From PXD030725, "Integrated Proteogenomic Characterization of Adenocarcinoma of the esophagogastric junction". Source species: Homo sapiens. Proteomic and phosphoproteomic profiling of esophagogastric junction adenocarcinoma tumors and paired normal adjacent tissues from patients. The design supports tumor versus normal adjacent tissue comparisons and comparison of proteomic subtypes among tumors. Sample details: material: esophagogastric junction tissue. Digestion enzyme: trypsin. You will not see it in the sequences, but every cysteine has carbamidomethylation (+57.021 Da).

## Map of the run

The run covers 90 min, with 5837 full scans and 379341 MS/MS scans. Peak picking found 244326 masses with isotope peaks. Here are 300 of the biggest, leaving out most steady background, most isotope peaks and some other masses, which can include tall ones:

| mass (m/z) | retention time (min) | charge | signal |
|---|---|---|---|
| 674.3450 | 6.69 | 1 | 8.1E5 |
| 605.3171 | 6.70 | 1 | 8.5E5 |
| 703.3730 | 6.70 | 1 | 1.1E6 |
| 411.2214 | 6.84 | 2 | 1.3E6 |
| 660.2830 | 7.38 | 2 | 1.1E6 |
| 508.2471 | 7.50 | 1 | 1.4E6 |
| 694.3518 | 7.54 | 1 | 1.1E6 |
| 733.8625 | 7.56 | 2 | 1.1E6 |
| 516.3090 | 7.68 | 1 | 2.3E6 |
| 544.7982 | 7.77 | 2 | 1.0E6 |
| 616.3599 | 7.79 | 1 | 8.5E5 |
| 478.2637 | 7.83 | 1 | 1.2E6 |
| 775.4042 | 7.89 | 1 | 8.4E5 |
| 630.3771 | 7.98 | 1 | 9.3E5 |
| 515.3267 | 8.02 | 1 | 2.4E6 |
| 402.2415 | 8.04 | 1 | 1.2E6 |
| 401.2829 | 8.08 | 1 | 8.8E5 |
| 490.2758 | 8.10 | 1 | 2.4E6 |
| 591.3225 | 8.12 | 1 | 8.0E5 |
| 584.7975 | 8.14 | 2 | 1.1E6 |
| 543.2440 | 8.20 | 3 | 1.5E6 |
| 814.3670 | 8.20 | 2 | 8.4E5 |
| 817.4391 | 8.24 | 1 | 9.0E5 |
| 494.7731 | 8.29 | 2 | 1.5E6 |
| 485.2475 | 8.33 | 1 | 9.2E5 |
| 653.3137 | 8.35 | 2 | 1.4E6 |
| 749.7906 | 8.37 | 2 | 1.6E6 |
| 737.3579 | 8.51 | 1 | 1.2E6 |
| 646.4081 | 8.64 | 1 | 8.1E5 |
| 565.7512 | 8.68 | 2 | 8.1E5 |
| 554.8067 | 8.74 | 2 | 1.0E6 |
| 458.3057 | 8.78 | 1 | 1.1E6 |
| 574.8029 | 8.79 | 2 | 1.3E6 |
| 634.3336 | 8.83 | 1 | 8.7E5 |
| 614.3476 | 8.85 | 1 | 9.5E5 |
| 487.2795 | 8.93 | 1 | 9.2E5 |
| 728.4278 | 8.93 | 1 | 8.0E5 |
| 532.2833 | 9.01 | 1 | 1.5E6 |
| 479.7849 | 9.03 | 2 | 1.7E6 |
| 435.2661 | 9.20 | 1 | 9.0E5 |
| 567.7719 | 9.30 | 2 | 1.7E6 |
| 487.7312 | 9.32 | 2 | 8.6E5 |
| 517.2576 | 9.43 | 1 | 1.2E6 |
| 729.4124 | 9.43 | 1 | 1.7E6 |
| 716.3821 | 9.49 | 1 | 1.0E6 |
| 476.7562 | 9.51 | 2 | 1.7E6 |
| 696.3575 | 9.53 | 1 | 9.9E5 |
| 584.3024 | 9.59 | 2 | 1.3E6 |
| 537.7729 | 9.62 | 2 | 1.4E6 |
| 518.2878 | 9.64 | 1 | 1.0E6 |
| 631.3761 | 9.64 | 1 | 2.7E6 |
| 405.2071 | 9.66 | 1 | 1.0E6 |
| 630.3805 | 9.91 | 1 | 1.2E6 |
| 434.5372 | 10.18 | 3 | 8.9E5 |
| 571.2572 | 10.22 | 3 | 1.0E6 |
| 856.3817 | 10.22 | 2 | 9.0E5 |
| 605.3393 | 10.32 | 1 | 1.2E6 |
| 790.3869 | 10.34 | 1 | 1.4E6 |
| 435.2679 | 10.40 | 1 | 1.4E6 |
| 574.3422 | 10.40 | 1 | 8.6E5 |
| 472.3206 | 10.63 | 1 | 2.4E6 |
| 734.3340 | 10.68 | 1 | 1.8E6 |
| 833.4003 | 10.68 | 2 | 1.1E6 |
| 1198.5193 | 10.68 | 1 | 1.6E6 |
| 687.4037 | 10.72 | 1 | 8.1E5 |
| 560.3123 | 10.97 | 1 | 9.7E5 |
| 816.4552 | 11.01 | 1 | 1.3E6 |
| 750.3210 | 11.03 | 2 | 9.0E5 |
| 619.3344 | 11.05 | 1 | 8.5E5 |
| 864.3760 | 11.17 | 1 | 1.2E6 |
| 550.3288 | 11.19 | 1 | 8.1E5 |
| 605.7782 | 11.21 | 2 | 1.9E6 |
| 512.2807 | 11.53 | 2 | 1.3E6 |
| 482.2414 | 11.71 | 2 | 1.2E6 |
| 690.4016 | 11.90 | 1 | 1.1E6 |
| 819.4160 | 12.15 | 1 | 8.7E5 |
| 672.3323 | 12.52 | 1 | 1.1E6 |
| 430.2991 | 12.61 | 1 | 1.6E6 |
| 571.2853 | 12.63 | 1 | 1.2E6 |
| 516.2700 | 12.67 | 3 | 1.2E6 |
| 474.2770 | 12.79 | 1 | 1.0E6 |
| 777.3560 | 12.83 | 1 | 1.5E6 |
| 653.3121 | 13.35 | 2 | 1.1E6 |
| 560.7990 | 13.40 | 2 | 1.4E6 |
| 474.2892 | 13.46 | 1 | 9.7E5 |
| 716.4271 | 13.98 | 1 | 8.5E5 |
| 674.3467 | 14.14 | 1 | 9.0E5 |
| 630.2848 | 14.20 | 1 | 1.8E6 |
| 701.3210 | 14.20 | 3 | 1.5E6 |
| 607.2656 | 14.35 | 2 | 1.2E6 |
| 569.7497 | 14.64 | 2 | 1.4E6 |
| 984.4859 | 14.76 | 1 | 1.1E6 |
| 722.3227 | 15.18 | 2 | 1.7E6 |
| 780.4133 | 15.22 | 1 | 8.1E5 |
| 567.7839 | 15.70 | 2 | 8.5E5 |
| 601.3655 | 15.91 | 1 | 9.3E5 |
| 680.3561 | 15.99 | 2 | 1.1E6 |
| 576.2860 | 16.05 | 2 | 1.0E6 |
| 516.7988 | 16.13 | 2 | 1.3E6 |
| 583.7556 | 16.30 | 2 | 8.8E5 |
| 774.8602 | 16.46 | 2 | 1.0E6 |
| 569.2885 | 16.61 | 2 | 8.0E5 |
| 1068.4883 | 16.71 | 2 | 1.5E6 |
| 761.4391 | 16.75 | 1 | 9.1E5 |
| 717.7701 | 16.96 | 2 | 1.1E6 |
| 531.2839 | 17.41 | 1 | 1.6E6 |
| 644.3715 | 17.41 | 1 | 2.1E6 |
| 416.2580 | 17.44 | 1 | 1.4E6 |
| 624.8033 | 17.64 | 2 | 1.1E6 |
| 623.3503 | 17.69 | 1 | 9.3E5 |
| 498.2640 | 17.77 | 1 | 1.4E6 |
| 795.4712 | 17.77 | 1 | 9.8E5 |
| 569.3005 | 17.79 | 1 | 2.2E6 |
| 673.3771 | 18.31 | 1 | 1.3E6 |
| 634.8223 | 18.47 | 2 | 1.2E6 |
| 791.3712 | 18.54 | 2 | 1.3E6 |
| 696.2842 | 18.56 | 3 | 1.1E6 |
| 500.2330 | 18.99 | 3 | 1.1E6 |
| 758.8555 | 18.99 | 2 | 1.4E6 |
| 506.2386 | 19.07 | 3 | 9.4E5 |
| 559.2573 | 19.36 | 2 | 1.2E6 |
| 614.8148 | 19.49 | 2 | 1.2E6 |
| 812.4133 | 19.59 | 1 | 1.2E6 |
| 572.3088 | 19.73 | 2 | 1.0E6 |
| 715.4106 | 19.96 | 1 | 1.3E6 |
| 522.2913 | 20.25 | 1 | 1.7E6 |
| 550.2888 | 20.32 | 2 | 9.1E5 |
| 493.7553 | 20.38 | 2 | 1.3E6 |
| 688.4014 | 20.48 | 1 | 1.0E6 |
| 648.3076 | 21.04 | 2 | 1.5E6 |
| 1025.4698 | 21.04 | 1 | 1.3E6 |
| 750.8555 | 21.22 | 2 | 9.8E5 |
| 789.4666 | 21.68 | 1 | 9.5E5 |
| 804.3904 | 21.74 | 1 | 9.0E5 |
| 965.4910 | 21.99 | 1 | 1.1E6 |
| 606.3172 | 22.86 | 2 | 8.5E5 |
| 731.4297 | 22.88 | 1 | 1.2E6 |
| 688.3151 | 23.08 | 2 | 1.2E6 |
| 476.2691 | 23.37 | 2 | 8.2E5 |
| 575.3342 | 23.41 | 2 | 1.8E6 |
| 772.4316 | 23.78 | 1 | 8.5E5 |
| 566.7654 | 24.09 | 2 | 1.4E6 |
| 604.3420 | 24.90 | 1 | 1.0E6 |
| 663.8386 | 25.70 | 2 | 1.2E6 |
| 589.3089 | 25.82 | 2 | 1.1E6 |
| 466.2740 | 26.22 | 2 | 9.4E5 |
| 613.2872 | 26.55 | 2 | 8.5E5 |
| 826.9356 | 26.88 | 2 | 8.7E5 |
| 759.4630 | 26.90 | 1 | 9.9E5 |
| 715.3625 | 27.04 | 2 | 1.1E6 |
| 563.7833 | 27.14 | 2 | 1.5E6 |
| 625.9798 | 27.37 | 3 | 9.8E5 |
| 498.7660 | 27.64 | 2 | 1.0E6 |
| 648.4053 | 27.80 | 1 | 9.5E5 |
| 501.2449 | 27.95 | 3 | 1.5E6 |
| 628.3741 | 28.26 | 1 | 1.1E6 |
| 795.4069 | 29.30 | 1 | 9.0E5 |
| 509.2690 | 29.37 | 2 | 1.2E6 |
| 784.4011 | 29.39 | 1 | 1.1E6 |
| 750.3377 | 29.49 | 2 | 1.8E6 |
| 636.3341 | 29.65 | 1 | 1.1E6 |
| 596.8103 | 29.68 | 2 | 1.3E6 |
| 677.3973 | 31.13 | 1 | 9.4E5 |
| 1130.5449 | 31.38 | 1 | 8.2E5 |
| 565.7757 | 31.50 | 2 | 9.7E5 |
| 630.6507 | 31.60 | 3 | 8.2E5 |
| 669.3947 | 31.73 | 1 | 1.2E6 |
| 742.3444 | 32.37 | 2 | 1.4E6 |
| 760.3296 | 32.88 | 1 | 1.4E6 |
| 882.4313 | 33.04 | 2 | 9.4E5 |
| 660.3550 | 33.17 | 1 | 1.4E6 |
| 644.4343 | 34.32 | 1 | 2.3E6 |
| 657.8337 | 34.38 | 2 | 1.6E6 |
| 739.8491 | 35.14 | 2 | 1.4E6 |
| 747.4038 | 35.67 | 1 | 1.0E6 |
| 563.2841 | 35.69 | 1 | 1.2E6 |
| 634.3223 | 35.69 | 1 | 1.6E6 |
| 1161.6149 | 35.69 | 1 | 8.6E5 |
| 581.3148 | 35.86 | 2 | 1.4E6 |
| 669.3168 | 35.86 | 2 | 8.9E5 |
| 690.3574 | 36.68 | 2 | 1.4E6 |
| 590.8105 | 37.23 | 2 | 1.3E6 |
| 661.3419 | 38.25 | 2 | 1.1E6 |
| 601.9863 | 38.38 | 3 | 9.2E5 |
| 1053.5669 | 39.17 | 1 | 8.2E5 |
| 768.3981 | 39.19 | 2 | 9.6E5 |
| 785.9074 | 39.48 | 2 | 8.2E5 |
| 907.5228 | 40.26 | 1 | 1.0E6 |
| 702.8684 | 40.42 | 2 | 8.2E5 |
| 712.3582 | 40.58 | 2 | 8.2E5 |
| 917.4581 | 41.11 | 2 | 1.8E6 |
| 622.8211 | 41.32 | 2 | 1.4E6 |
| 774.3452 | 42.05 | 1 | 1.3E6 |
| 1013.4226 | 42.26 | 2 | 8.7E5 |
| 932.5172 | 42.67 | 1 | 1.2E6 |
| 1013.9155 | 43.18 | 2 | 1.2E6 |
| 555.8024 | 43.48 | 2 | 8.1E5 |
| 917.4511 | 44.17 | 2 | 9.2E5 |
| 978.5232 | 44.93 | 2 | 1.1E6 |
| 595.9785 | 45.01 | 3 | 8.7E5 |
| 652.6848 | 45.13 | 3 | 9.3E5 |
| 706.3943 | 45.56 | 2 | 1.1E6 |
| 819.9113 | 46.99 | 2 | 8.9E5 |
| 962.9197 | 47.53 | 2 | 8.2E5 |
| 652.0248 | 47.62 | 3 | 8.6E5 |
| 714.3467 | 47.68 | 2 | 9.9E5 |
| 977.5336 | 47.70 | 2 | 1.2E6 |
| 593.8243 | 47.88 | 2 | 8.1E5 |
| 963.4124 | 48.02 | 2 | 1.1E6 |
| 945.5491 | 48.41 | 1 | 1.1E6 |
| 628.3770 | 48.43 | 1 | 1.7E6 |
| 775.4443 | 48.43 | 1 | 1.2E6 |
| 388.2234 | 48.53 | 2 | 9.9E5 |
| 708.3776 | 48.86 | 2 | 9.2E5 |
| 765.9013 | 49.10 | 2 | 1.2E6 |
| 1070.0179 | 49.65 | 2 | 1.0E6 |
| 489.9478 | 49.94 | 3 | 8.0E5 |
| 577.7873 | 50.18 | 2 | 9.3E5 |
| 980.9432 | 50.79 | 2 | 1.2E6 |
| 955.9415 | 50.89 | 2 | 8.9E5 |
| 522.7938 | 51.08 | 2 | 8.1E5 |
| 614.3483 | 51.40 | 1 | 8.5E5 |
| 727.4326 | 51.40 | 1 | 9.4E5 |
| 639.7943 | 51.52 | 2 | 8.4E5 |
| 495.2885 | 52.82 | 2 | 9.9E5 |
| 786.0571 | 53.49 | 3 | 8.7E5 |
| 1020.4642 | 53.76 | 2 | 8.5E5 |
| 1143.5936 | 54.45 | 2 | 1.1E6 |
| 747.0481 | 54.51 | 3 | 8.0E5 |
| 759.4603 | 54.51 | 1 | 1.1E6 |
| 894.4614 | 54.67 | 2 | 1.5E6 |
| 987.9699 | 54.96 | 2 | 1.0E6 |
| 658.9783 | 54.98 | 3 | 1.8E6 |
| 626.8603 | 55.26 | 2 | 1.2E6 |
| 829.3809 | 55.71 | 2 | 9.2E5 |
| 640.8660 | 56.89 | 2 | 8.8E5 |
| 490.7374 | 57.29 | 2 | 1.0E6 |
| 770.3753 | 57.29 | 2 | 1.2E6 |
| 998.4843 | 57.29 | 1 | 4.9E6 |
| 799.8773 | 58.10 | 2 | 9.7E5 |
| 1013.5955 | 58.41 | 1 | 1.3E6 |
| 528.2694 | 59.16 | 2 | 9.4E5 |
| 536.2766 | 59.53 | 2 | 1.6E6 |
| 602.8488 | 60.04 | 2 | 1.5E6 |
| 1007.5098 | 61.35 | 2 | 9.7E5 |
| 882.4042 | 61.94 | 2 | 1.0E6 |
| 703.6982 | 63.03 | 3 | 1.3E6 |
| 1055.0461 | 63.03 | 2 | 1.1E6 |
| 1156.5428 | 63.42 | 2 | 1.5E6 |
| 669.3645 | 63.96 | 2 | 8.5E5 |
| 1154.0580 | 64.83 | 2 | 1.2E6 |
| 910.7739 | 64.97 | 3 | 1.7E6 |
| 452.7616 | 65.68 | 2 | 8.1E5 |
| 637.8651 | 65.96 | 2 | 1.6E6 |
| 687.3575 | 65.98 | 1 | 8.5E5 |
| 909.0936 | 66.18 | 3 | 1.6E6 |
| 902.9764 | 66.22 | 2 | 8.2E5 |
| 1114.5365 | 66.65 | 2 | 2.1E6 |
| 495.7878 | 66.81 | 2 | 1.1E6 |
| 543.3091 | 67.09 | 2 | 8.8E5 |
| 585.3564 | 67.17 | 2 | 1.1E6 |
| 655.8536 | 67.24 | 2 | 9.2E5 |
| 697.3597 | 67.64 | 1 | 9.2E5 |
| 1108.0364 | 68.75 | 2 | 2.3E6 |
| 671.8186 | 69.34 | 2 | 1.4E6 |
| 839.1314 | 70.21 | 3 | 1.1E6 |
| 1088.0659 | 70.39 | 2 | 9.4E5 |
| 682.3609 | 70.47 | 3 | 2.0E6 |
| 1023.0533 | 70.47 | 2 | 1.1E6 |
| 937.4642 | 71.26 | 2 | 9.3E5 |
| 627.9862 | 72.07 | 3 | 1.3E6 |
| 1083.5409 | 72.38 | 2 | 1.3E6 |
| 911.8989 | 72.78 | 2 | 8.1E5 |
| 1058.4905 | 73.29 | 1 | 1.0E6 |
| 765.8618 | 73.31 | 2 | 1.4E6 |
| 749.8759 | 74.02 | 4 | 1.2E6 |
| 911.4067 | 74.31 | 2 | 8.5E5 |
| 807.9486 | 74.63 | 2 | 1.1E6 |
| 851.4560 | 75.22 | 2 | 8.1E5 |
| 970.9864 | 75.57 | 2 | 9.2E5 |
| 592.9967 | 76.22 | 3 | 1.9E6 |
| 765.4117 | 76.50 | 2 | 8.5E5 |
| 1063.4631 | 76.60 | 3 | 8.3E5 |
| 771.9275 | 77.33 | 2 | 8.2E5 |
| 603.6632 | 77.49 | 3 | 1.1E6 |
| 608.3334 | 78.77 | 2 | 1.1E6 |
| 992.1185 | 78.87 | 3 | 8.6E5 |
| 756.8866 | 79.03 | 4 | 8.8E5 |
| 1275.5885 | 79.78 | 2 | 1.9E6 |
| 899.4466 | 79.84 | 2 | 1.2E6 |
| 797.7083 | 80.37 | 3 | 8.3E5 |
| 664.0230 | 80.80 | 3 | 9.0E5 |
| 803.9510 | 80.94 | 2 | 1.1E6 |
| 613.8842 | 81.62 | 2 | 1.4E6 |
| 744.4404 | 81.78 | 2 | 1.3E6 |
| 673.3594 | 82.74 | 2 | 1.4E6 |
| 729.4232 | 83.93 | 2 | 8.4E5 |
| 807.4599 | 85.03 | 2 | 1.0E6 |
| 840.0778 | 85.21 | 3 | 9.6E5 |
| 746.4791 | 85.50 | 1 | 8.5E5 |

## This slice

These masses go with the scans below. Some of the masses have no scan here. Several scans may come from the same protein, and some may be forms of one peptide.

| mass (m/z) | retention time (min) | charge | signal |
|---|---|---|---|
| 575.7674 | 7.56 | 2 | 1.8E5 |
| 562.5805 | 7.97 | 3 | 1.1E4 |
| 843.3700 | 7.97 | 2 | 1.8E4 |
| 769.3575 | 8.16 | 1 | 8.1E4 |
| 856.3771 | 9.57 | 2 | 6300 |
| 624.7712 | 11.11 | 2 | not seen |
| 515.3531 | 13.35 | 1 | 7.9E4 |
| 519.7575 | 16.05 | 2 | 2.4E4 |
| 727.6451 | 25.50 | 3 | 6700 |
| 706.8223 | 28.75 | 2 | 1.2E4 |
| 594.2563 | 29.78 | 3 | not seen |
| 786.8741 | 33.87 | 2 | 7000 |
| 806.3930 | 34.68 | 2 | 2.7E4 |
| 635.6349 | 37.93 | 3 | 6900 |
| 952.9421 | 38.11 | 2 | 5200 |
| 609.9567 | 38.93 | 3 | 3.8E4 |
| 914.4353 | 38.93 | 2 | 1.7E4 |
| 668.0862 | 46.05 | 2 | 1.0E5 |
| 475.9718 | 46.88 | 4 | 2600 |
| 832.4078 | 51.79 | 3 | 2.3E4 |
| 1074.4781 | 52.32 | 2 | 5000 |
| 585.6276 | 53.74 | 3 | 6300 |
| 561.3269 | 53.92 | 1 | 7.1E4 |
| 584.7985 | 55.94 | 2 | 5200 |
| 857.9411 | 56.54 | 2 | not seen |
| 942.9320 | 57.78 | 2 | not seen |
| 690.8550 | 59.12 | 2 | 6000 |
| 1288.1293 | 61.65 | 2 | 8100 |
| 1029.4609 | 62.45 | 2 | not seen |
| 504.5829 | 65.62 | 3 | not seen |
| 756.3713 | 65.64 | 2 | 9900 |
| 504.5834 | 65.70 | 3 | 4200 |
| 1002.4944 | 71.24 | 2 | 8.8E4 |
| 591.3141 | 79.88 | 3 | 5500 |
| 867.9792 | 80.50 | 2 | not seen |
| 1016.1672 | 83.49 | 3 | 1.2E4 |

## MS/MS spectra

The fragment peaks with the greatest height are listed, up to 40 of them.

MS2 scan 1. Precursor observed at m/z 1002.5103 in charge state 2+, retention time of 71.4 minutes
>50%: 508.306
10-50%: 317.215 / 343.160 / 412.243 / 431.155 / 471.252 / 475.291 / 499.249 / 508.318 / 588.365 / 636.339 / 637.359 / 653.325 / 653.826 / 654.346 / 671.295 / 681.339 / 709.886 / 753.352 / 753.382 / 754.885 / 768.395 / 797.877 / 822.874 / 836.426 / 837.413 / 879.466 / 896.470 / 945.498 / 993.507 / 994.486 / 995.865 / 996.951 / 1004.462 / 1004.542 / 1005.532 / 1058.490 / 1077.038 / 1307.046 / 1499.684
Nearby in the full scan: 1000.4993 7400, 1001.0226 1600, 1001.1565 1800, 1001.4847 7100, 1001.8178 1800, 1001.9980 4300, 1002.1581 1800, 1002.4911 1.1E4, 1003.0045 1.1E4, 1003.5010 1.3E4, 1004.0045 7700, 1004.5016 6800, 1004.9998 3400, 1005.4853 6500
Best hit: GGGDLVSIHSMAELEFITK
How sure: good, 90%
From: C-type mannose receptor 2 (MRC2, Q9UBG0)
Matched peaks:
ion	m/z
b_6	499.249
b_9	836.426
y_13^2	753.382
y_17^2	945.498
y_7	879.466
a_6	471.252
y_11^2	653.325
y_5	637.359
y_4	508.318
prec-18^2	993.507

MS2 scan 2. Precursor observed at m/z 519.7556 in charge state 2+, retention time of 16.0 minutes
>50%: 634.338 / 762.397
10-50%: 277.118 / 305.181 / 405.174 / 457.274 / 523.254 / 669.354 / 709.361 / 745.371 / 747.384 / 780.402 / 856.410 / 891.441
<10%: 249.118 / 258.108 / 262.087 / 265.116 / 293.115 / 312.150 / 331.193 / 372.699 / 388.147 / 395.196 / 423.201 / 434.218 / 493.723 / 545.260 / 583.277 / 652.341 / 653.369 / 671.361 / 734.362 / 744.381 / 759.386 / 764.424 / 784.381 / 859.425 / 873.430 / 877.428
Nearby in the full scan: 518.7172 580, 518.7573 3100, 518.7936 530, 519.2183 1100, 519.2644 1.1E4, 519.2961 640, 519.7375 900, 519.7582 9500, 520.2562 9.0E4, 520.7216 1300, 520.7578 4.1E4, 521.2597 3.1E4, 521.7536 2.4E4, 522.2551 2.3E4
Best hit: FEQLSESAK
How sure: firm, 99%
From: Sorting nexin-5 (SNX5, Q9Y5X3)
Matched peaks:
ion	m/z
y_7	762.397
y_6	634.338
y_7-17	745.371
y_8	891.441
b_2	277.118
b_3	405.174
y_3	305.181
y_7-18	744.381
y_7-18^2	372.699
y_8-18	873.430
b_3-17	388.147
EQ internal	258.108
y_4	434.218

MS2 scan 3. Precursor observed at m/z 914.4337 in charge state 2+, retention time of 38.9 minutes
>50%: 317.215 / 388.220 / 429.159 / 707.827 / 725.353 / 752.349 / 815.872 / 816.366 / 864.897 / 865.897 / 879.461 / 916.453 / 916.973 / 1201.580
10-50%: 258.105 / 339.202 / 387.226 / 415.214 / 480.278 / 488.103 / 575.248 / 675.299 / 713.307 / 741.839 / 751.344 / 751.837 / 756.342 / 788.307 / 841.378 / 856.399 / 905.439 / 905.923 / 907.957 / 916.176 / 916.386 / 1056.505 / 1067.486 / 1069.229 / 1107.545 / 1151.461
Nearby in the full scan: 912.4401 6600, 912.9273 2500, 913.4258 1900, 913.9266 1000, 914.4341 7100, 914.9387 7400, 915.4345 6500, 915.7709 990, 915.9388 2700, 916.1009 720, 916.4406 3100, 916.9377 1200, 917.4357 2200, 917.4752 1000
Best hit: VVESPDFSKDEDYLGK
How sure: good, 90%
From: SEC23-interacting protein (SEC23IP, Q9Y6Y8)
Matched peaks:
ion	m/z
y_15^2	864.897
ESPD internal	429.159
y_10	1201.580
y_3	317.215
y_13-18^2	741.839
y_15-17^2	856.399
y_4	480.278
b_15^2	841.378
b_4	415.214
prec-18^2	905.439
prec-17^2	905.923
b_13^2	756.342

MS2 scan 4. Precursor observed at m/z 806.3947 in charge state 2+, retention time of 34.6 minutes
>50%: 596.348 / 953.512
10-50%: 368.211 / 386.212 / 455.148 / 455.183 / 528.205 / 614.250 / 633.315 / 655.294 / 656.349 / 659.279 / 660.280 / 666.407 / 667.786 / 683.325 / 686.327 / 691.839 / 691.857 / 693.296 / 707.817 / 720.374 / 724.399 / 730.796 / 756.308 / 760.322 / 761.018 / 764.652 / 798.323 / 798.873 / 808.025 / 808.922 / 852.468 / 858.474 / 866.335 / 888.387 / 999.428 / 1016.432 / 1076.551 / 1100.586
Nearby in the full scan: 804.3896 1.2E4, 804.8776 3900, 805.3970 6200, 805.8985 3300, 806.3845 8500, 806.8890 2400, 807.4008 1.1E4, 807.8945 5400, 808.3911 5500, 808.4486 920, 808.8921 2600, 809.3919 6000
Best hit: DGGPQGFTQQPLRPN
How sure: firm, 99%
From: Dipeptidyl peptidase 8 (DPP8, Q6V1X1)
Matched peaks:
ion	m/z
y_5	596.348
y_8	953.512
b_10	1016.432
y_6	724.399
y_12^2	691.857
y_9	1100.586
b_8	760.322
b_13-17^2	683.325
b_7	659.279
b_9	888.387
y_13^2	720.374
y_7	852.468
b_10-17	999.428
y_3	386.212
b_13^2	691.839
b_5	455.183

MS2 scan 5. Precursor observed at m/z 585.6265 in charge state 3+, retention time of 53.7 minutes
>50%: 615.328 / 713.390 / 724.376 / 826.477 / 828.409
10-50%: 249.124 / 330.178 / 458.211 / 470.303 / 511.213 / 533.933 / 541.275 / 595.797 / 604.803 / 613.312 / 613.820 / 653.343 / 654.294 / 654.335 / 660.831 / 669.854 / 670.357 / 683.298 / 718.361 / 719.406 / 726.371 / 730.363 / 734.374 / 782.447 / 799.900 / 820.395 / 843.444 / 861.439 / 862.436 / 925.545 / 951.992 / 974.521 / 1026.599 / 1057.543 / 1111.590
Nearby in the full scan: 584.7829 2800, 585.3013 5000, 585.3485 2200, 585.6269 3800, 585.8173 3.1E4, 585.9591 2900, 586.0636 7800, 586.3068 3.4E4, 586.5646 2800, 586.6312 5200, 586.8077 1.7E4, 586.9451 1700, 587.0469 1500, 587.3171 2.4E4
Best hit: VGMEINHLHALFMSR
How sure: firm, 99%
From: SEC23-interacting protein (SEC23IP, Q9Y6Y8)
Matched peaks:
ion	m/z
y_14^2	828.409
y_6	724.376
y_12^2	734.374
y_8	974.521
y_7-18	843.444
y_7	861.439
y_9	1111.590
y_10^2	613.312
y_5	653.343
y_11^2	669.854
y_13^2	799.900
y_10-17^2	604.803

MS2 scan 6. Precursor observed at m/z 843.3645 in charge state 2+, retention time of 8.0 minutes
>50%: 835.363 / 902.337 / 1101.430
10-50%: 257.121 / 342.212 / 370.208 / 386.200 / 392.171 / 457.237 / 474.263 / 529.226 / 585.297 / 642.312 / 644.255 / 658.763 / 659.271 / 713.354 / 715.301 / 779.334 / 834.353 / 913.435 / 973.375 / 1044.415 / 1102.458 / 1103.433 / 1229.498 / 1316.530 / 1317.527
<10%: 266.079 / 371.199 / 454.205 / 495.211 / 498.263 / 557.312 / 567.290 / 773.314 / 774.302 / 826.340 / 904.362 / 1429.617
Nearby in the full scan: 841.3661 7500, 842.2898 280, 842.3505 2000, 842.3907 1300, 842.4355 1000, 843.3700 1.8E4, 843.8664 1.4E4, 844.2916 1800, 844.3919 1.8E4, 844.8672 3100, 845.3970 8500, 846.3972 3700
Best hit: AGQLSQGAAEEDHGCR
How sure: firm, 99%
From: C-type mannose receptor 2 (MRC2, Q9UBG0)
Matched peaks:
ion	m/z
y_10	1101.430
y_7	902.337
y_4	529.226
prec-18^2	834.353
y_8	973.375
b_8	713.354
y_13^2	715.301
b_6	585.297
y_9	1044.415
y_5	644.255
b_3	257.121
a_4	342.212
b_4	370.208
b_5	457.237
y_12^2 M+1	659.271
y_3	392.171
y_12^2	658.763
y_11	1229.498
b_7	642.312
y_12	1316.530
GQLS internal	386.200
b_10	913.435
y_14^2	779.334
y_13	1429.617
y_6	773.314
b_6-18	567.290

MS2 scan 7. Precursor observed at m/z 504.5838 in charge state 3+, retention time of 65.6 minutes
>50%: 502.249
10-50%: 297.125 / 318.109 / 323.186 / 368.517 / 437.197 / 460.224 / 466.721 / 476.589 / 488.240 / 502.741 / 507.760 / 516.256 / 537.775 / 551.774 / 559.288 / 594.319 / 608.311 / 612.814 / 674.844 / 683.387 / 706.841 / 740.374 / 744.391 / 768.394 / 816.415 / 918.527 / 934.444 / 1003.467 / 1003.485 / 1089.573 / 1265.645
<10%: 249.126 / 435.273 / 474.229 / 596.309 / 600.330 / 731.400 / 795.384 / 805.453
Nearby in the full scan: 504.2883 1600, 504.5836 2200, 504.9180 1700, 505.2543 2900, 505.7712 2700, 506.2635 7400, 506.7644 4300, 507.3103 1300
Best hit: VGMEINHLHALFM
How sure: firm, 99%
From: SEC23-interacting protein (SEC23IP, Q9Y6Y8)
Matched peaks:
ion	m/z
NHLH internal	502.249
b_10^2	551.774
y_12^2	706.841
y_2	297.125
b_9^2	516.256
b_11^2	608.311
GME internal	318.109
y_10^2	612.814
LHAL internal	435.273

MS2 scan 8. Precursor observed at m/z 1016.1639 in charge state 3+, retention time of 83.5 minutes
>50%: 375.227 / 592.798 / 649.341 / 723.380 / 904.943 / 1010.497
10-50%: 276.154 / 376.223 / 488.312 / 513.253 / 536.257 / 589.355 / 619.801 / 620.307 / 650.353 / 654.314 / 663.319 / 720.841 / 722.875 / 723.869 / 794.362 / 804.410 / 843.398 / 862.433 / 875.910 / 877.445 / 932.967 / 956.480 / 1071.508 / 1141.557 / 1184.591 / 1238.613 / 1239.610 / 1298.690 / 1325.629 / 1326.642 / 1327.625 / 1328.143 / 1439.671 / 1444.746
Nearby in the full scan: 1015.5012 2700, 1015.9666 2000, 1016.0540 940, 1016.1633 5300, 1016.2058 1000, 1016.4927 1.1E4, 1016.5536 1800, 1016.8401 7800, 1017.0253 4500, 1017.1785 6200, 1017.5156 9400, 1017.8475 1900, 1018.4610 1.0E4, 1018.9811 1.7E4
Best hit: HFTNETLLDILFYNSPTYCQTIVEK
How sure: firm, 99%
From: SEC23-interacting protein (SEC23IP, Q9Y6Y8)
Matched peaks:
ion	m/z
b_11^2	649.341
prec-17^3	1010.497
b_15^2	904.943
y_3	375.227
b_10^2	592.798
b_12^2 M+1	723.380
b_12^2	722.875
b_10	1184.591
b_7	843.398
y_10	1238.613
b_12	1444.746
b_9^2	536.257
y_10^2	619.801
b_13^2	804.410
y_5	589.355
b_22-18^2	1327.625
y_7	877.445
b_9	1071.508
y_2	276.154
y_11^2	663.319
b_8	956.480
y_4	488.312
y_9	1141.557
y_12	1439.671
y_11-18^2	654.314
y_11	1325.629

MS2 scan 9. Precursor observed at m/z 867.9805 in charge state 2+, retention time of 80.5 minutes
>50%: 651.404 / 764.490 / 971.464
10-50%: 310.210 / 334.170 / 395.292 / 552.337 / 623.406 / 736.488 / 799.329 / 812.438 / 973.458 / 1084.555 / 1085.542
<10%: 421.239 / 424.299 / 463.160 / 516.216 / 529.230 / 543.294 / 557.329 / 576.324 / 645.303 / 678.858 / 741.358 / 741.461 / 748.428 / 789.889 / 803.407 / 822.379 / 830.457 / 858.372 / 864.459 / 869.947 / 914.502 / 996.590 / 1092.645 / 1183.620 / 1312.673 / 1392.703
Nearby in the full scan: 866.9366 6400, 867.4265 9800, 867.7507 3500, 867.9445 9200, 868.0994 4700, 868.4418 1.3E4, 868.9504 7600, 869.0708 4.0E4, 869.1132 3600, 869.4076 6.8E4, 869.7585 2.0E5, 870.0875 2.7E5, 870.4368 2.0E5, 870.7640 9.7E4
Best hit: LPVLEVLPGGGWDNLR
How sure: good, 90%
From: Macrophage-expressed gene 1 protein (MPEG1, Q2M385)
Matched peaks:
ion	m/z
y_9	971.464
b_6	651.404
b_7	764.490
b_5	552.337
y_10	1084.555
b_3	310.210
a_6	623.406
y_11	1183.620
y_12	1312.673

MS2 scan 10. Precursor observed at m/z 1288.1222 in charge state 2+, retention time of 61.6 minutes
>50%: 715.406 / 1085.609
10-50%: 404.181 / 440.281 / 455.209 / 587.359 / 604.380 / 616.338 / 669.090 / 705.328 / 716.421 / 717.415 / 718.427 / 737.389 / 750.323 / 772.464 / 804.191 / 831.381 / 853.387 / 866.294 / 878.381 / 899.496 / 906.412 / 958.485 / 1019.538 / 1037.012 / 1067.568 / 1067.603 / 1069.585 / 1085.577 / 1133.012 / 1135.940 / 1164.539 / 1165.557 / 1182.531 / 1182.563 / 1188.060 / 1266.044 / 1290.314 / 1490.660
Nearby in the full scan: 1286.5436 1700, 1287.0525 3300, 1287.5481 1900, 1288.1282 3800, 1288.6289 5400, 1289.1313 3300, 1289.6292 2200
Best hit: VIVQFQPSSVPDEWGTTQDGQTR
How sure: tentative, 40%
Close rivals: another sequence or form [tentative, 60%]
From: SEC23-interacting protein (SEC23IP, Q9Y6Y8), if the peptide is right
Matched peaks:
ion	m/z
b_6	715.406
b_10	1085.609
b_4	440.281
y_13	1490.660
b_10-18	1067.603
b_8	899.496
b_5	587.359
y_8	906.412

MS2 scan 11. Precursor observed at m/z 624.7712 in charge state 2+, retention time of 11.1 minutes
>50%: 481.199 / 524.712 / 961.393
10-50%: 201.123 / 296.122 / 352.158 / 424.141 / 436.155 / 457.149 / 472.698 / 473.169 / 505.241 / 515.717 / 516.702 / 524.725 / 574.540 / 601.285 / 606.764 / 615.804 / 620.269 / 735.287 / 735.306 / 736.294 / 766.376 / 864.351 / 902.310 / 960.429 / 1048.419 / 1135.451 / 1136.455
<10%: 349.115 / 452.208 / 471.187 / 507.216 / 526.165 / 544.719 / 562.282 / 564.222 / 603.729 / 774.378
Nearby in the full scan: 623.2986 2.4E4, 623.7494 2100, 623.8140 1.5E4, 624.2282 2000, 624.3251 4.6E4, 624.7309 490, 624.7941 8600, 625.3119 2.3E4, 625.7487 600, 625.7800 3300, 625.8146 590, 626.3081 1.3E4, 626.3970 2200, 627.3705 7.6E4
Best hit: LSSPEDDPTCK
How sure: firm, 99%
From: Dipeptidyl peptidase 8 (DPP8, Q6V1X1)
Matched peaks:
ion	m/z
y_8	961.393
y_8^2	481.199
y_9^2	524.712
y_9	1048.419
y_4	505.241
y_10 M+1	1136.455
y_10	1135.451
y_9-18^2	515.717
y_7	864.351
y_6	735.306
y_5	620.269
b_2	201.123

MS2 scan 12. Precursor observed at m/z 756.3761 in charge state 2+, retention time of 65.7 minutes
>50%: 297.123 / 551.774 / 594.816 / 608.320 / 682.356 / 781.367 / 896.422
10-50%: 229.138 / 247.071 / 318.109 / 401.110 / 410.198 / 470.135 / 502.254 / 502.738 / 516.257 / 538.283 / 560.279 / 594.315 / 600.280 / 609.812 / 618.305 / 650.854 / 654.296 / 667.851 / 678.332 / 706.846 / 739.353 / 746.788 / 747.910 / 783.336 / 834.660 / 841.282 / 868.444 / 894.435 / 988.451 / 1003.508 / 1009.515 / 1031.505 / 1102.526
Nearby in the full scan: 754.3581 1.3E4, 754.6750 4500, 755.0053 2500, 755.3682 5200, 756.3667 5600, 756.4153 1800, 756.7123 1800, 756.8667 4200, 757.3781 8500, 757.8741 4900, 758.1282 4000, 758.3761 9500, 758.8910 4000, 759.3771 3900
Same neutral mass as scan 7, in a different charge state and at about the same time. Recurring here: that scan's b_9^2, b_10^2, b_11^2, y_2 and y_12^2.
Best hit: VGMEINHLHALFM
How sure: firm, 99%
From: SEC23-interacting protein (SEC23IP, Q9Y6Y8)
Matched peaks:
ion	m/z
b_10^2	551.774
b_11^2	608.320
y_2	297.123
b_7	781.367
b_9^2	516.257
y_5	618.305
NHLH internal	502.254
y_12^2	706.846
y_7	868.444
y_11^2	678.332
b_8	894.435
a_9	1003.508
GME internal	318.109
b_10	1102.526
b_9	1031.505

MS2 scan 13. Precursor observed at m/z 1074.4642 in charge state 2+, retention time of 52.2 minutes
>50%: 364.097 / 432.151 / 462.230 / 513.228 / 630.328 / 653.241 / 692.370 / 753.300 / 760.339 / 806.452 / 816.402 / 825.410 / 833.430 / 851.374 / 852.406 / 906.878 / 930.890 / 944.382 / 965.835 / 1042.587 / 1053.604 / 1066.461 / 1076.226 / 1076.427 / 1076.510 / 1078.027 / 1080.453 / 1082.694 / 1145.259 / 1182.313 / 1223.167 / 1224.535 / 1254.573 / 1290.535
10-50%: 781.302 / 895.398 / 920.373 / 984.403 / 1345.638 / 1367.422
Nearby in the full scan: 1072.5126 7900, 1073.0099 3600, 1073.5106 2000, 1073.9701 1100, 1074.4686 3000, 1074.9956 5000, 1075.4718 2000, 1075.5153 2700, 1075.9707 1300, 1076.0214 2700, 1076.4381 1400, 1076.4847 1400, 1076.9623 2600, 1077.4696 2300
Best hit: SPSCYWLGEDQVTYSEAR
How sure: fair, 65%
Close rivals: another sequence or form [speculative, 35%]
From: C-type mannose receptor 2 (MRC2, Q9UBG0), if the peptide is right
Matched peaks:
ion	m/z
y_4	462.230
y_7	825.410
b_9	1080.453
b_4	432.151
a_6	753.300
y_11	1254.573
b_6	781.302

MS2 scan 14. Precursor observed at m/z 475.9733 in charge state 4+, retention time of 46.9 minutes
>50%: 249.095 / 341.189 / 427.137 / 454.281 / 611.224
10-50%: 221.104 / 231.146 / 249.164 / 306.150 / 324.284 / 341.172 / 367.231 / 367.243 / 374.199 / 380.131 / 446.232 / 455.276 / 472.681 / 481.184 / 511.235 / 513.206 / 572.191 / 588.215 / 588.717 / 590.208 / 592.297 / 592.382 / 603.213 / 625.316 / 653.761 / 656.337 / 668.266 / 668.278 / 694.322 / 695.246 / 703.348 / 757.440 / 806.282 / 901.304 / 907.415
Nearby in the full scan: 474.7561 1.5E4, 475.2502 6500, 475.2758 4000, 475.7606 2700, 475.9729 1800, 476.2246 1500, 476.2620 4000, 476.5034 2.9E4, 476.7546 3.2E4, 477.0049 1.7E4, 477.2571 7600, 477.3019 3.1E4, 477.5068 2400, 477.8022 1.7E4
Best hit: EHCYSFHMELLLGHK
How sure: good, 90%
From: C-type mannose receptor 2 (MRC2, Q9UBG0)
Matched peaks:
ion	m/z
b_9^2	611.224
y_4	454.281
y_3	341.189
b_3	427.137
b_2-18	249.095
b_4	590.208
y_11^2	656.337
HMEL internal	511.235
b_7^2	481.184
b_4-18	572.191
b_6-18	806.282

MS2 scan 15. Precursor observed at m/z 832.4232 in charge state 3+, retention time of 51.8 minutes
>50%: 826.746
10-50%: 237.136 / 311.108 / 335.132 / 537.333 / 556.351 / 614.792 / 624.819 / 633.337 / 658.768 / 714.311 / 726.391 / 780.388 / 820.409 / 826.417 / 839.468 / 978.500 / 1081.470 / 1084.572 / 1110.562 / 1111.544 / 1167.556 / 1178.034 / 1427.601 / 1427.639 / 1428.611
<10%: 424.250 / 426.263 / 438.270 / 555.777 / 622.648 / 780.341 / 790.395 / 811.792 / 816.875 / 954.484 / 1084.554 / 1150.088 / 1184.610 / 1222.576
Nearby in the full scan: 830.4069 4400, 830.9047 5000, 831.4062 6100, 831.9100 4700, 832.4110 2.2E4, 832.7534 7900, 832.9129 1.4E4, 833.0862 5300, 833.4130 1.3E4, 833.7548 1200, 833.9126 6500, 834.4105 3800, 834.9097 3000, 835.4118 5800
Best hit: QAELTSVHSQAELDFLSHNLQK
How sure: tentative, 60%
Close rivals: another sequence or form [tentative, 40%]
From: C-type mannose receptor 2 (MRC2, Q9UBG0), if the peptide is right
Matched peaks:
ion	m/z
prec-17^3	826.746
prec-18^3	826.417
y_6	726.391
y_7	839.468
y_9-17	1084.554

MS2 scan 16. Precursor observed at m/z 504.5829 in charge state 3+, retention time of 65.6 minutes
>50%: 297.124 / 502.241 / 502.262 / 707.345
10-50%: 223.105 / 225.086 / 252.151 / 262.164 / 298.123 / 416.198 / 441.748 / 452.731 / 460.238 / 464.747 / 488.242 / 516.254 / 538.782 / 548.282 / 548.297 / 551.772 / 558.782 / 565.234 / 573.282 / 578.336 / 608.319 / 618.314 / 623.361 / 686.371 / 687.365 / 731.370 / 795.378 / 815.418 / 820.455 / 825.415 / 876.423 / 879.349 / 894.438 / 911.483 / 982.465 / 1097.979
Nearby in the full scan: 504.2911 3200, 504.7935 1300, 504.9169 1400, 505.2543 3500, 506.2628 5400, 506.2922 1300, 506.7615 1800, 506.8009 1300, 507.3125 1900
The same precursor as scan 7 and at about the same time. Recurring here: that scan's b_9^2, b_10^2, b_11^2 and y_2.
Best hit: VGMEINHLHALFM
How sure: fair, 65%
Close rivals: another sequence or form [speculative, 35%]
From: SEC23-interacting protein (SEC23IP, Q9Y6Y8), if the peptide is right
Matched peaks:
ion	m/z
y_2	297.124
b_9^2	516.254
y_5	618.314
b_10^2	551.772
b_8	894.438
b_11^2	608.319
y_9^2	548.297
b_8-18	876.423

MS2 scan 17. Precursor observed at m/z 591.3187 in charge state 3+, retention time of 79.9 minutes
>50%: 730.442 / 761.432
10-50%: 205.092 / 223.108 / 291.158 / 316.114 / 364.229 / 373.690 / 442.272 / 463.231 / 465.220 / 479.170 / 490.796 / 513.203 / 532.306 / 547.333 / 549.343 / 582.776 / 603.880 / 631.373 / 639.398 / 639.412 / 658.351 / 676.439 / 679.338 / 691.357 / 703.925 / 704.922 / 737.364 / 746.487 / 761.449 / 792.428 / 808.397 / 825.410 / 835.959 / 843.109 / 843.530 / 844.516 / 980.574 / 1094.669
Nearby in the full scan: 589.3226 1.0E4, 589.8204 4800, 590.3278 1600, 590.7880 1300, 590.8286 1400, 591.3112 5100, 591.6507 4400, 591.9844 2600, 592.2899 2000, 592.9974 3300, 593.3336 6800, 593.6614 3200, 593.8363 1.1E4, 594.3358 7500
Best hit: SYDEAILHLVVAGLGSK
How sure: firm, 99%
From: Butyrophilin subfamily 2 member A1 (BTN2A1, Q7KYR7)
Matched peaks:
ion	m/z
y_15^2	761.432
y_8	730.442
y_9	843.530
y_7	631.373
y_10^2	490.796
b_8^2	465.220
y_14^2	703.925
y_13^2	639.398
a_2	223.108
y_6	532.306
y_12^2	603.880
y_11^2	547.333
DEA internal	316.114

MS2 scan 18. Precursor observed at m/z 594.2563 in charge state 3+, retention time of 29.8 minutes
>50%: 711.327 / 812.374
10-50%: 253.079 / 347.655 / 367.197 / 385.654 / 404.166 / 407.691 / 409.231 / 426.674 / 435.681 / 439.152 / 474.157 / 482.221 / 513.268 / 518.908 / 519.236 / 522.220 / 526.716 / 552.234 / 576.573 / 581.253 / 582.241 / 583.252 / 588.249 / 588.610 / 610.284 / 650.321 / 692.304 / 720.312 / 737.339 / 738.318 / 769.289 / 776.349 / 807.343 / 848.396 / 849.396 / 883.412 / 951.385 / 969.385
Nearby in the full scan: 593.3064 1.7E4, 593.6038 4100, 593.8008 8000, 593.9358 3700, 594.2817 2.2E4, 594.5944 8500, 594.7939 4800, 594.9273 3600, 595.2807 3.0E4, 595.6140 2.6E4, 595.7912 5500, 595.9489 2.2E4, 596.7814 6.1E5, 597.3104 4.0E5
Best hit: EDGHLWCATTQDYGK
How sure: firm, 99%
From: C-type mannose receptor 2 (MRC2, Q9UBG0)
Matched peaks:
ion	m/z
y_7	812.374
y_6	711.327
y_8	883.412
y_4	482.221
b_6-18	720.312
y_5	610.284
b_9-18^2	526.716
b_8	969.385
y_3	367.197
b_8-18	951.385
prec-18^3	588.249
b_5	552.234
y_6-17^2	347.655
b_4	439.152
y_9^2	522.220
b_6	738.318

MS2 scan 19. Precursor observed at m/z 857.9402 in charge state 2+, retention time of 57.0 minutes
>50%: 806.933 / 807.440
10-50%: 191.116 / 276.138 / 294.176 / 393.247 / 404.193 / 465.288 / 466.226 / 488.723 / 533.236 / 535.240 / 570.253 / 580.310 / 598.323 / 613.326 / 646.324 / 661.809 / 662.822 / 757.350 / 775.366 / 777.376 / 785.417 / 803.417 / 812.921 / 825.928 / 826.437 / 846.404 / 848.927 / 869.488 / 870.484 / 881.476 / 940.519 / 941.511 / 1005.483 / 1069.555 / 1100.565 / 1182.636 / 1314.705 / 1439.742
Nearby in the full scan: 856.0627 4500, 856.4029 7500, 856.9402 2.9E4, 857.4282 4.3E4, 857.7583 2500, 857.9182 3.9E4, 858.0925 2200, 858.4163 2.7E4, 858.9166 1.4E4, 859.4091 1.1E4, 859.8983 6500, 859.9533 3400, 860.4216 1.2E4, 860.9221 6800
Best hit: M(ox)KQELEAEYLAVFK
How sure: firm, 99%
From: Sorting nexin-5 (SNX5, Q9Y5X3)
Matched peaks:
ion	m/z
y_9	1069.555
y_8	940.519
prec-18^2	848.927
b_4	533.236
y_10	1182.636
y_2	294.176
b_6	775.366
y_3	393.247
b_2	276.138
b_3	404.193
b_6-18	757.350
b_5	646.324
y_12	1439.742
b_7	846.404
b_11^2	661.809
y_7	869.488

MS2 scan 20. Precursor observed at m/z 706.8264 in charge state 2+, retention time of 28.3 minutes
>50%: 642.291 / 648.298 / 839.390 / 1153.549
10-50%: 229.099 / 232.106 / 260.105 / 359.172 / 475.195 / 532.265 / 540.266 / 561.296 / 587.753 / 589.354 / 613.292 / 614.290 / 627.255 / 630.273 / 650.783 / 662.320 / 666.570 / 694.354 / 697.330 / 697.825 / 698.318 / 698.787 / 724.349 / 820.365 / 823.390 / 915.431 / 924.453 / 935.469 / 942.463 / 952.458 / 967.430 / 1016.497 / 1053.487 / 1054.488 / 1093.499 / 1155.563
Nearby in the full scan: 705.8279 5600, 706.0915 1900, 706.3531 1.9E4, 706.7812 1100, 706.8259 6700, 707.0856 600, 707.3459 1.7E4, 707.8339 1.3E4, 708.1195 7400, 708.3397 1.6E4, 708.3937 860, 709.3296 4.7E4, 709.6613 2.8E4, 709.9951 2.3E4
Best hit: VCVSQDYELGSR
How sure: firm, 99%
From: Macrophage-expressed gene 1 protein (MPEG1, Q2M385)
Matched peaks:
ion	m/z
y_10	1153.549
y_11-18^2	648.298
y_7	839.390
y_9	1054.488
prec-18^2	697.825
y_5	561.296
prec-17^2	698.318
b_3	359.172
y_8	967.430
b_2	260.105
y_6	724.349
CVSQ internal	475.195
a_2	232.106

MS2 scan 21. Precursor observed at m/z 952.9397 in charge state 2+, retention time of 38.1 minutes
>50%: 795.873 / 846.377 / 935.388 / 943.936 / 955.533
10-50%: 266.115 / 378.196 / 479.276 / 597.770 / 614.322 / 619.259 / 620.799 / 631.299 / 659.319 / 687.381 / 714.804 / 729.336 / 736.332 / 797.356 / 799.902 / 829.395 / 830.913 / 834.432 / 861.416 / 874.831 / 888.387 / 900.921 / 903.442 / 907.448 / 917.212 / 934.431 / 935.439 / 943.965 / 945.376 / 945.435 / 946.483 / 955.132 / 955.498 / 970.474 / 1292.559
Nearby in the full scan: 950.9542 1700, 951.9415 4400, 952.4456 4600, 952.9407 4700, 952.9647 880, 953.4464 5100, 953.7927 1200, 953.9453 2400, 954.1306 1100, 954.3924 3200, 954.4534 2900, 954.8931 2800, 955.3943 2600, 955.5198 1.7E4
Best hit: LTYVHNELANMEEDAR
How sure: good, 90%
From: Dipeptidyl peptidase 8 (DPP8, Q6V1X1)
Matched peaks:
ion	m/z
y_8	935.388
prec-18^2	943.936
b_5	614.322
y_5	619.259
b_3	378.196
y_12^2	714.804
b_8	970.474

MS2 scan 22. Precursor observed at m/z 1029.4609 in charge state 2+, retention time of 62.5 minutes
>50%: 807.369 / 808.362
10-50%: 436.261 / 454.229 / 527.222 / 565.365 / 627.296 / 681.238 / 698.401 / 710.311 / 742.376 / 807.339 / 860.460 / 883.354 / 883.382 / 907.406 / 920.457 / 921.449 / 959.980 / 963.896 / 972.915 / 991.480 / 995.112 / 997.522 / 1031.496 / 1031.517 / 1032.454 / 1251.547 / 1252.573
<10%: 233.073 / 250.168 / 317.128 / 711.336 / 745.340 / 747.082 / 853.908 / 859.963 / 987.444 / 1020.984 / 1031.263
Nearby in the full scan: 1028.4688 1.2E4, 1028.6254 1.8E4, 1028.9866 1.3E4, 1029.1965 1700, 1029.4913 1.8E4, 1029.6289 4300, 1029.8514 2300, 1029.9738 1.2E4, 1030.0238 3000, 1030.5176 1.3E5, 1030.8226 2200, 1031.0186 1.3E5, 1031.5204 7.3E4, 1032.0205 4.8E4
Best hit: IYGSEEDLCALPYHEVY
How sure: good, 85%
Close rivals: another sequence or form [speculative, 15%]
From: C-type mannose receptor 2 (MRC2, Q9UBG0)
Matched peaks:
ion	m/z
y_6	807.369
b_11	1251.547
PYHE internal	527.222
y_8	991.480
b_8	907.406
y_16^2	972.915
y_7	920.457
y_16-18^2	963.896
y_5	710.311

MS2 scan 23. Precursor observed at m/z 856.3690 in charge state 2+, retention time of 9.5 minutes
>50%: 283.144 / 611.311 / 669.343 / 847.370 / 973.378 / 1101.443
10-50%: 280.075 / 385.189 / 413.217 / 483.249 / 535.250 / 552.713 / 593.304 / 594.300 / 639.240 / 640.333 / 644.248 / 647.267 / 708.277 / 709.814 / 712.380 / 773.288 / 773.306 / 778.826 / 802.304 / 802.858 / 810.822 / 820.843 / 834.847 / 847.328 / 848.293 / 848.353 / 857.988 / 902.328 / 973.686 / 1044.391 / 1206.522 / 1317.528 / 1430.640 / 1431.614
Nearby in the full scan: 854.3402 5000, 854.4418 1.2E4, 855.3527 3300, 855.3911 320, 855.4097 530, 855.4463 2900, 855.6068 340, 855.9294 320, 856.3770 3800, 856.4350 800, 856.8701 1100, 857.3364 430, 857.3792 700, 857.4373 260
Best hit: (+26)-AGQLSQGAAEEDHGCR
How sure: speculative, 25%
Close rivals: another sequence or form [fair, 75%]
From: C-type mannose receptor 2 (MRC2, Q9UBG0), if the peptide is right
Matched peaks:
ion	m/z
b_6	611.311
y_8	973.378
prec-18^2	847.370
b_3	283.144
y_10	1101.443
b_6-17	594.300
y_7	902.328
b_6-18	593.304
y_6	773.306
y_5	644.248
b_5	483.249

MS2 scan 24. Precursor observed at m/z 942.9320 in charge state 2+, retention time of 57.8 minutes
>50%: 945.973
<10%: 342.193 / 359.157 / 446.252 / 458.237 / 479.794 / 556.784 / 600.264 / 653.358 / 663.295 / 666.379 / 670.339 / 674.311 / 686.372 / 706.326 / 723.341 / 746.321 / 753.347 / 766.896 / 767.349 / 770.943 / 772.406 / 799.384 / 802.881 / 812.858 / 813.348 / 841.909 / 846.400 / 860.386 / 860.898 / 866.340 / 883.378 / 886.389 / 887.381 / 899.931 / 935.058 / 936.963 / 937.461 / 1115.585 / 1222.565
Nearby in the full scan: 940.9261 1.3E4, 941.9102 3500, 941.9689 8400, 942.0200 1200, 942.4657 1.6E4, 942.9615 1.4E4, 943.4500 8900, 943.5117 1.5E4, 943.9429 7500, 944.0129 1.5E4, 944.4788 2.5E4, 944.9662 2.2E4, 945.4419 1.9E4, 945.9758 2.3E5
Best hit: IFGESEPEIHEQHWF
How sure: good, 90%
From: C-type mannose receptor 2 (MRC2, Q9UBG0)
Matched peaks:
ion	m/z
y_6	883.378
y_9	1222.565
y_5	746.321
b_13^2	767.349
b_6	663.295
y_14^2	886.389
b_14^2	860.386
y_13^2	812.858

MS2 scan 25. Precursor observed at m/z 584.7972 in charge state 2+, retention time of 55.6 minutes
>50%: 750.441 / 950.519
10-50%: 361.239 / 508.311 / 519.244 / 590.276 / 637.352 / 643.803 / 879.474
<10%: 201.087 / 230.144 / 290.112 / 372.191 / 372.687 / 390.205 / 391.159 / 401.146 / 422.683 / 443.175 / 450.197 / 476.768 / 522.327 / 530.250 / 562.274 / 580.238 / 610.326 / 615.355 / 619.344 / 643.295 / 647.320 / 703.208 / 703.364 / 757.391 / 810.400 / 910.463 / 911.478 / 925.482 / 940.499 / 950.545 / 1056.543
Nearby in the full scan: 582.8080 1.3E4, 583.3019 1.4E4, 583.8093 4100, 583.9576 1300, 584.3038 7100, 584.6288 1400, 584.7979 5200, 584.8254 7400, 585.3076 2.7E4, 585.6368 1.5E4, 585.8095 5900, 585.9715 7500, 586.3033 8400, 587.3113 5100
Against scan 1, this peptide measures about 835.43 Da lighter. Shared peaks include that scan's y_4, y_5 and y_7.
Best hit: SMAELEFITK
How sure: firm, 99%
From: C-type mannose receptor 2 (MRC2, Q9UBG0)
Matched peaks:
ion	m/z
y_8	950.519
y_6	750.441
y_7	879.474
y_5	637.352
y_4	508.311
y_3	361.239
ELEF internal	519.244
b_4-18	401.146
AE internal	201.087
b_3	290.112
y_5-18	619.344

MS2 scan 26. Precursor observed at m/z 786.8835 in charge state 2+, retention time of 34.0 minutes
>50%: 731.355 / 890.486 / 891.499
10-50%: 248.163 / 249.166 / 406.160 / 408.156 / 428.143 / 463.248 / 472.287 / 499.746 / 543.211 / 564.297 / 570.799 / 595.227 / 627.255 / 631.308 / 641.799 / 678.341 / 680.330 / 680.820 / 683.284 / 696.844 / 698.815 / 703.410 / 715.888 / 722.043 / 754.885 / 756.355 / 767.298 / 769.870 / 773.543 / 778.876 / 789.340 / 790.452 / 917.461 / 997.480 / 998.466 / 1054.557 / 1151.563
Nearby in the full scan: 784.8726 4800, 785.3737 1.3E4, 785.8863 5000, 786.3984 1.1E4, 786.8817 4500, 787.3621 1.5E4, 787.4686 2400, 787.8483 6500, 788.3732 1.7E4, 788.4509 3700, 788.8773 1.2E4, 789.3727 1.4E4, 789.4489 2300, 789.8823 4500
Best hit: FEENYTSQNVLTK
How sure: good, 90%
From: Macrophage-expressed gene 1 protein (MPEG1, Q2M385)
Matched peaks:
ion	m/z
y_8	890.486
y_2	248.163
b_6-17	767.298
b_3	406.160

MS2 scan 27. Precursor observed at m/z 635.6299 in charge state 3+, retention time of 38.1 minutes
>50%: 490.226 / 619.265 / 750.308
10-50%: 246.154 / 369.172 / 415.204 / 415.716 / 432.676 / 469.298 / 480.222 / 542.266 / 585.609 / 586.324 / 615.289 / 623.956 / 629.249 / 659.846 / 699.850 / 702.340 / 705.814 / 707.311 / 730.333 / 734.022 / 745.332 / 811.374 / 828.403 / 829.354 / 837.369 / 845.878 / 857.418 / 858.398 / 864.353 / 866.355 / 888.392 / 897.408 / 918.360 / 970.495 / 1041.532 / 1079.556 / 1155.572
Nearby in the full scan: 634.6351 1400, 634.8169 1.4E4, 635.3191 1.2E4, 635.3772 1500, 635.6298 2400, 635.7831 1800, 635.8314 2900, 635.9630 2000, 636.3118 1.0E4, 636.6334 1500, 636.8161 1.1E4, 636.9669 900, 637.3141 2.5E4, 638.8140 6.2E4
Best hit: LTYVHNELANMEEDAR
How sure: firm, 99%
From: Dipeptidyl peptidase 8 (DPP8, Q6V1X1)
Matched peaks:
ion	m/z
y_5	619.265
y_6	750.308
y_4	490.226
y_7	864.353
y_2	246.154
y_8-17	918.360
y_14^2	845.878
b_8	970.495
b_10	1155.572
y_14-17^2	837.369
y_7^2	432.676
b_7	857.418
b_9	1041.532
y_12-18^2	705.814

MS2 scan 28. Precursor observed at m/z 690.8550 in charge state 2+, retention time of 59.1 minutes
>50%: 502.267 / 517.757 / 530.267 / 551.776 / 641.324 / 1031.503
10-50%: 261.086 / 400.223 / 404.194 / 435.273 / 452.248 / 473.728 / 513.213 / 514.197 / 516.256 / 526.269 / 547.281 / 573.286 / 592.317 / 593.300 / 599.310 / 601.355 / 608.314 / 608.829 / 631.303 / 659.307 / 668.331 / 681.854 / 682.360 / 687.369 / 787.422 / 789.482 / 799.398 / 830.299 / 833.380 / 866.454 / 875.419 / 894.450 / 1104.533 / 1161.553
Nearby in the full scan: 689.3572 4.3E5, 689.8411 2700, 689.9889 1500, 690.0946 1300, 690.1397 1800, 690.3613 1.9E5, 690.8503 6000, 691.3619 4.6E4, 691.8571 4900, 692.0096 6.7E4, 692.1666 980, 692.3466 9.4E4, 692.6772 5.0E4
Against scan 7, the neutral mass is about 131.03 Da lighter. Recurring here: scan 7's b_9^2, b_10^2 and b_11^2. Moved by the same mass, divided by the ion's charge: that scan's y_12^2 to 641.324 (y_11^2 here).
Best hit: VGMEINHLHALF
How sure: firm, 99%
From: SEC23-interacting protein (SEC23IP, Q9Y6Y8)
Matched peaks:
ion	m/z
b_10^2	551.776
a_5	502.267
y_11^2	641.324
b_9	1031.503
b_5	530.267
b_11^2	608.314
b_9^2	516.256
a_8	866.454
LHAL internal	435.273
prec-18^2 M+1	682.360
prec-18^2	681.854
b_11-18^2	599.310
b_8	894.450

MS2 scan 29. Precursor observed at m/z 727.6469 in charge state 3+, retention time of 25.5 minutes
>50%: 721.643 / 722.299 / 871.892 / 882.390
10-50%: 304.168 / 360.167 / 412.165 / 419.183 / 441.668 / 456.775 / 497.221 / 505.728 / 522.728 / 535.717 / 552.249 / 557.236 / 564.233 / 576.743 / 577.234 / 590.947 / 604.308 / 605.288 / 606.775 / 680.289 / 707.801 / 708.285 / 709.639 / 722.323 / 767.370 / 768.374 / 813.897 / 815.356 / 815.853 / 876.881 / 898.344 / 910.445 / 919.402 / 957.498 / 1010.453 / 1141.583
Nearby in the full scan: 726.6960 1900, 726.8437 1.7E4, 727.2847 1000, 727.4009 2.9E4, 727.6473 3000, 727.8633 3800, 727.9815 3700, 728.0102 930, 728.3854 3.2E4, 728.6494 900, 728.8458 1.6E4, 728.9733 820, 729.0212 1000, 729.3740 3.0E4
Relative to scan 18, this peptide measures about 400.17 Da heavier. Moved by the same mass, divided by the ion's charge: scan 18's y_3 to 767.370 (y_6 here), y_4 to 882.390 (y_7 here), y_5 to 1010.453 (y_8 here), y_9^2 to 722.323 (y_12^2 here).
Best hit: EDGHLWCATTQDYGKDER
How sure: firm, 99%
From: C-type mannose receptor 2 (MRC2, Q9UBG0)
Matched peaks:
ion	m/z
prec-18^3	721.643
y_7	882.390
y_14^2	871.892
y_13^2 M+1	815.853
y_5	604.308
y_8^2	505.728
b_10-18^2	577.234
y_8	1010.453
y_12^2	722.323
b_7	898.344
b_12^2	707.801
y_13^2	815.356
y_6	767.370
y_10^2	606.775
y_3	419.183
b_5	552.249
y_8-17^2	497.221
b_9^2	535.717

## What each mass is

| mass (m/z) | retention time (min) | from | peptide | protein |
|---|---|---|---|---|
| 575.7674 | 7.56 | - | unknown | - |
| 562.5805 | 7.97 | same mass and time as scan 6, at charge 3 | AGQLSQGAAEEDHGCR | MRC2 |
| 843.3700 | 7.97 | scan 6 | AGQLSQGAAEEDHGCR | MRC2 |
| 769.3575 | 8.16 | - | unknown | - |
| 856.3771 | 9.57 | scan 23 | (+26)-AGQLSQGAAEEDHGCR (only a guess) | MRC2, if the peptide is right |
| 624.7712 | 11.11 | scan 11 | LSSPEDDPTCK | DPP8 |
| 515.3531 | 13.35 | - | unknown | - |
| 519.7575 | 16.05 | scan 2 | FEQLSESAK | SNX5 |
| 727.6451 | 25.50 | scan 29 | EDGHLWCATTQDYGKDER | MRC2 |
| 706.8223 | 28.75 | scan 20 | VCVSQDYELGSR | MPEG1 |
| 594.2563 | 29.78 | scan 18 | EDGHLWCATTQDYGK | MRC2 |
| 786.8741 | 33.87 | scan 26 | FEENYTSQNVLTK | MPEG1 |
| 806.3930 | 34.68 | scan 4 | DGGPQGFTQQPLRPN | DPP8 |
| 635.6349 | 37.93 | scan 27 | LTYVHNELANMEEDAR | DPP8 |
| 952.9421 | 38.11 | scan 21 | LTYVHNELANMEEDAR | DPP8 |
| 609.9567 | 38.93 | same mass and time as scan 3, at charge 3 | VVESPDFSKDEDYLGK | SEC23IP |
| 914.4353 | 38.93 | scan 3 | VVESPDFSKDEDYLGK | SEC23IP |
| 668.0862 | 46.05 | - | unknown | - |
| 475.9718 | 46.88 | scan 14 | EHCYSFHMELLLGHK | MRC2 |
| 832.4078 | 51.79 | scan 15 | QAELTSVHSQAELDFLSHNLQK (uncertain) | MRC2, if the peptide is right |
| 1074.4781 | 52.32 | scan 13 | SPSCYWLGEDQVTYSEAR (uncertain) | MRC2, if the peptide is right |
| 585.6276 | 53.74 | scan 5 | VGMEINHLHALFMSR | SEC23IP |
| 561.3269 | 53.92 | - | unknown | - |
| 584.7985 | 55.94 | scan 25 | SMAELEFITK | MRC2 |
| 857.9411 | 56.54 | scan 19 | M(ox)KQELEAEYLAVFK | SNX5 |
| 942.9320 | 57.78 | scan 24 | IFGESEPEIHEQHWF | MRC2 |
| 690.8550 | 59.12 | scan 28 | VGMEINHLHALF | SEC23IP |
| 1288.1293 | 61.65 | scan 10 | VIVQFQPSSVPDEWGTTQDGQTR (only a guess) | SEC23IP, if the peptide is right |
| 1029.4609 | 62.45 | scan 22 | IYGSEEDLCALPYHEVY | MRC2 |
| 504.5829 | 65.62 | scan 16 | VGMEINHLHALFM (uncertain) | SEC23IP, if the peptide is right |
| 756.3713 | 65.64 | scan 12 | VGMEINHLHALFM | SEC23IP |
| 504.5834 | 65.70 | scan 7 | VGMEINHLHALFM | SEC23IP |
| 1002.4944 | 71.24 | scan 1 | GGGDLVSIHSMAELEFITK | MRC2 |
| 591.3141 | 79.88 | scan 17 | SYDEAILHLVVAGLGSK | BTN2A1 |
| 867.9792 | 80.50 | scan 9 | LPVLEVLPGGGWDNLR | MPEG1 |
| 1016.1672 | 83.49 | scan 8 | HFTNETLLDILFYNSPTYCQTIVEK | SEC23IP |

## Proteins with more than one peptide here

- Scans 1, 6, 14, 18, 22, 24, 25 and 29: 8 peptides of C-type mannose receptor 2 (MRC2, Q9UBG0). These scans cover residues 160-176, 207-224, 413-431, 507-522, 730-744 and 1275-1289 of its 1479 residues. Scans 13, 15 and 23 may belong here too.
- Scans 2 and 19: 2 peptides of Sorting nexin-5 (SNX5, Q9Y5X3). These scans cover residues 124-137 and 350-358 of its 404 residues.
- Scans 3, 5, 7, 8, 12 and 28: 5 peptides of SEC23-interacting protein (SEC23IP, Q9Y6Y8). These scans cover residues 530-569 and 923-938 of its 1000 residues. Scans 10 and 16 may belong here too.
- Scans 4, 11, 21 and 27: 3 peptides of Dipeptidyl peptidase 8 (DPP8, Q6V1X1). These scans cover residues 191-205, 249-264 and 602-612 of its 898 residues.
- Scans 9, 20 and 26: 3 peptides of Macrophage-expressed gene 1 protein (MPEG1, Q2M385). These scans cover residues 40-55, 252-264 and 512-523 of its 716 residues.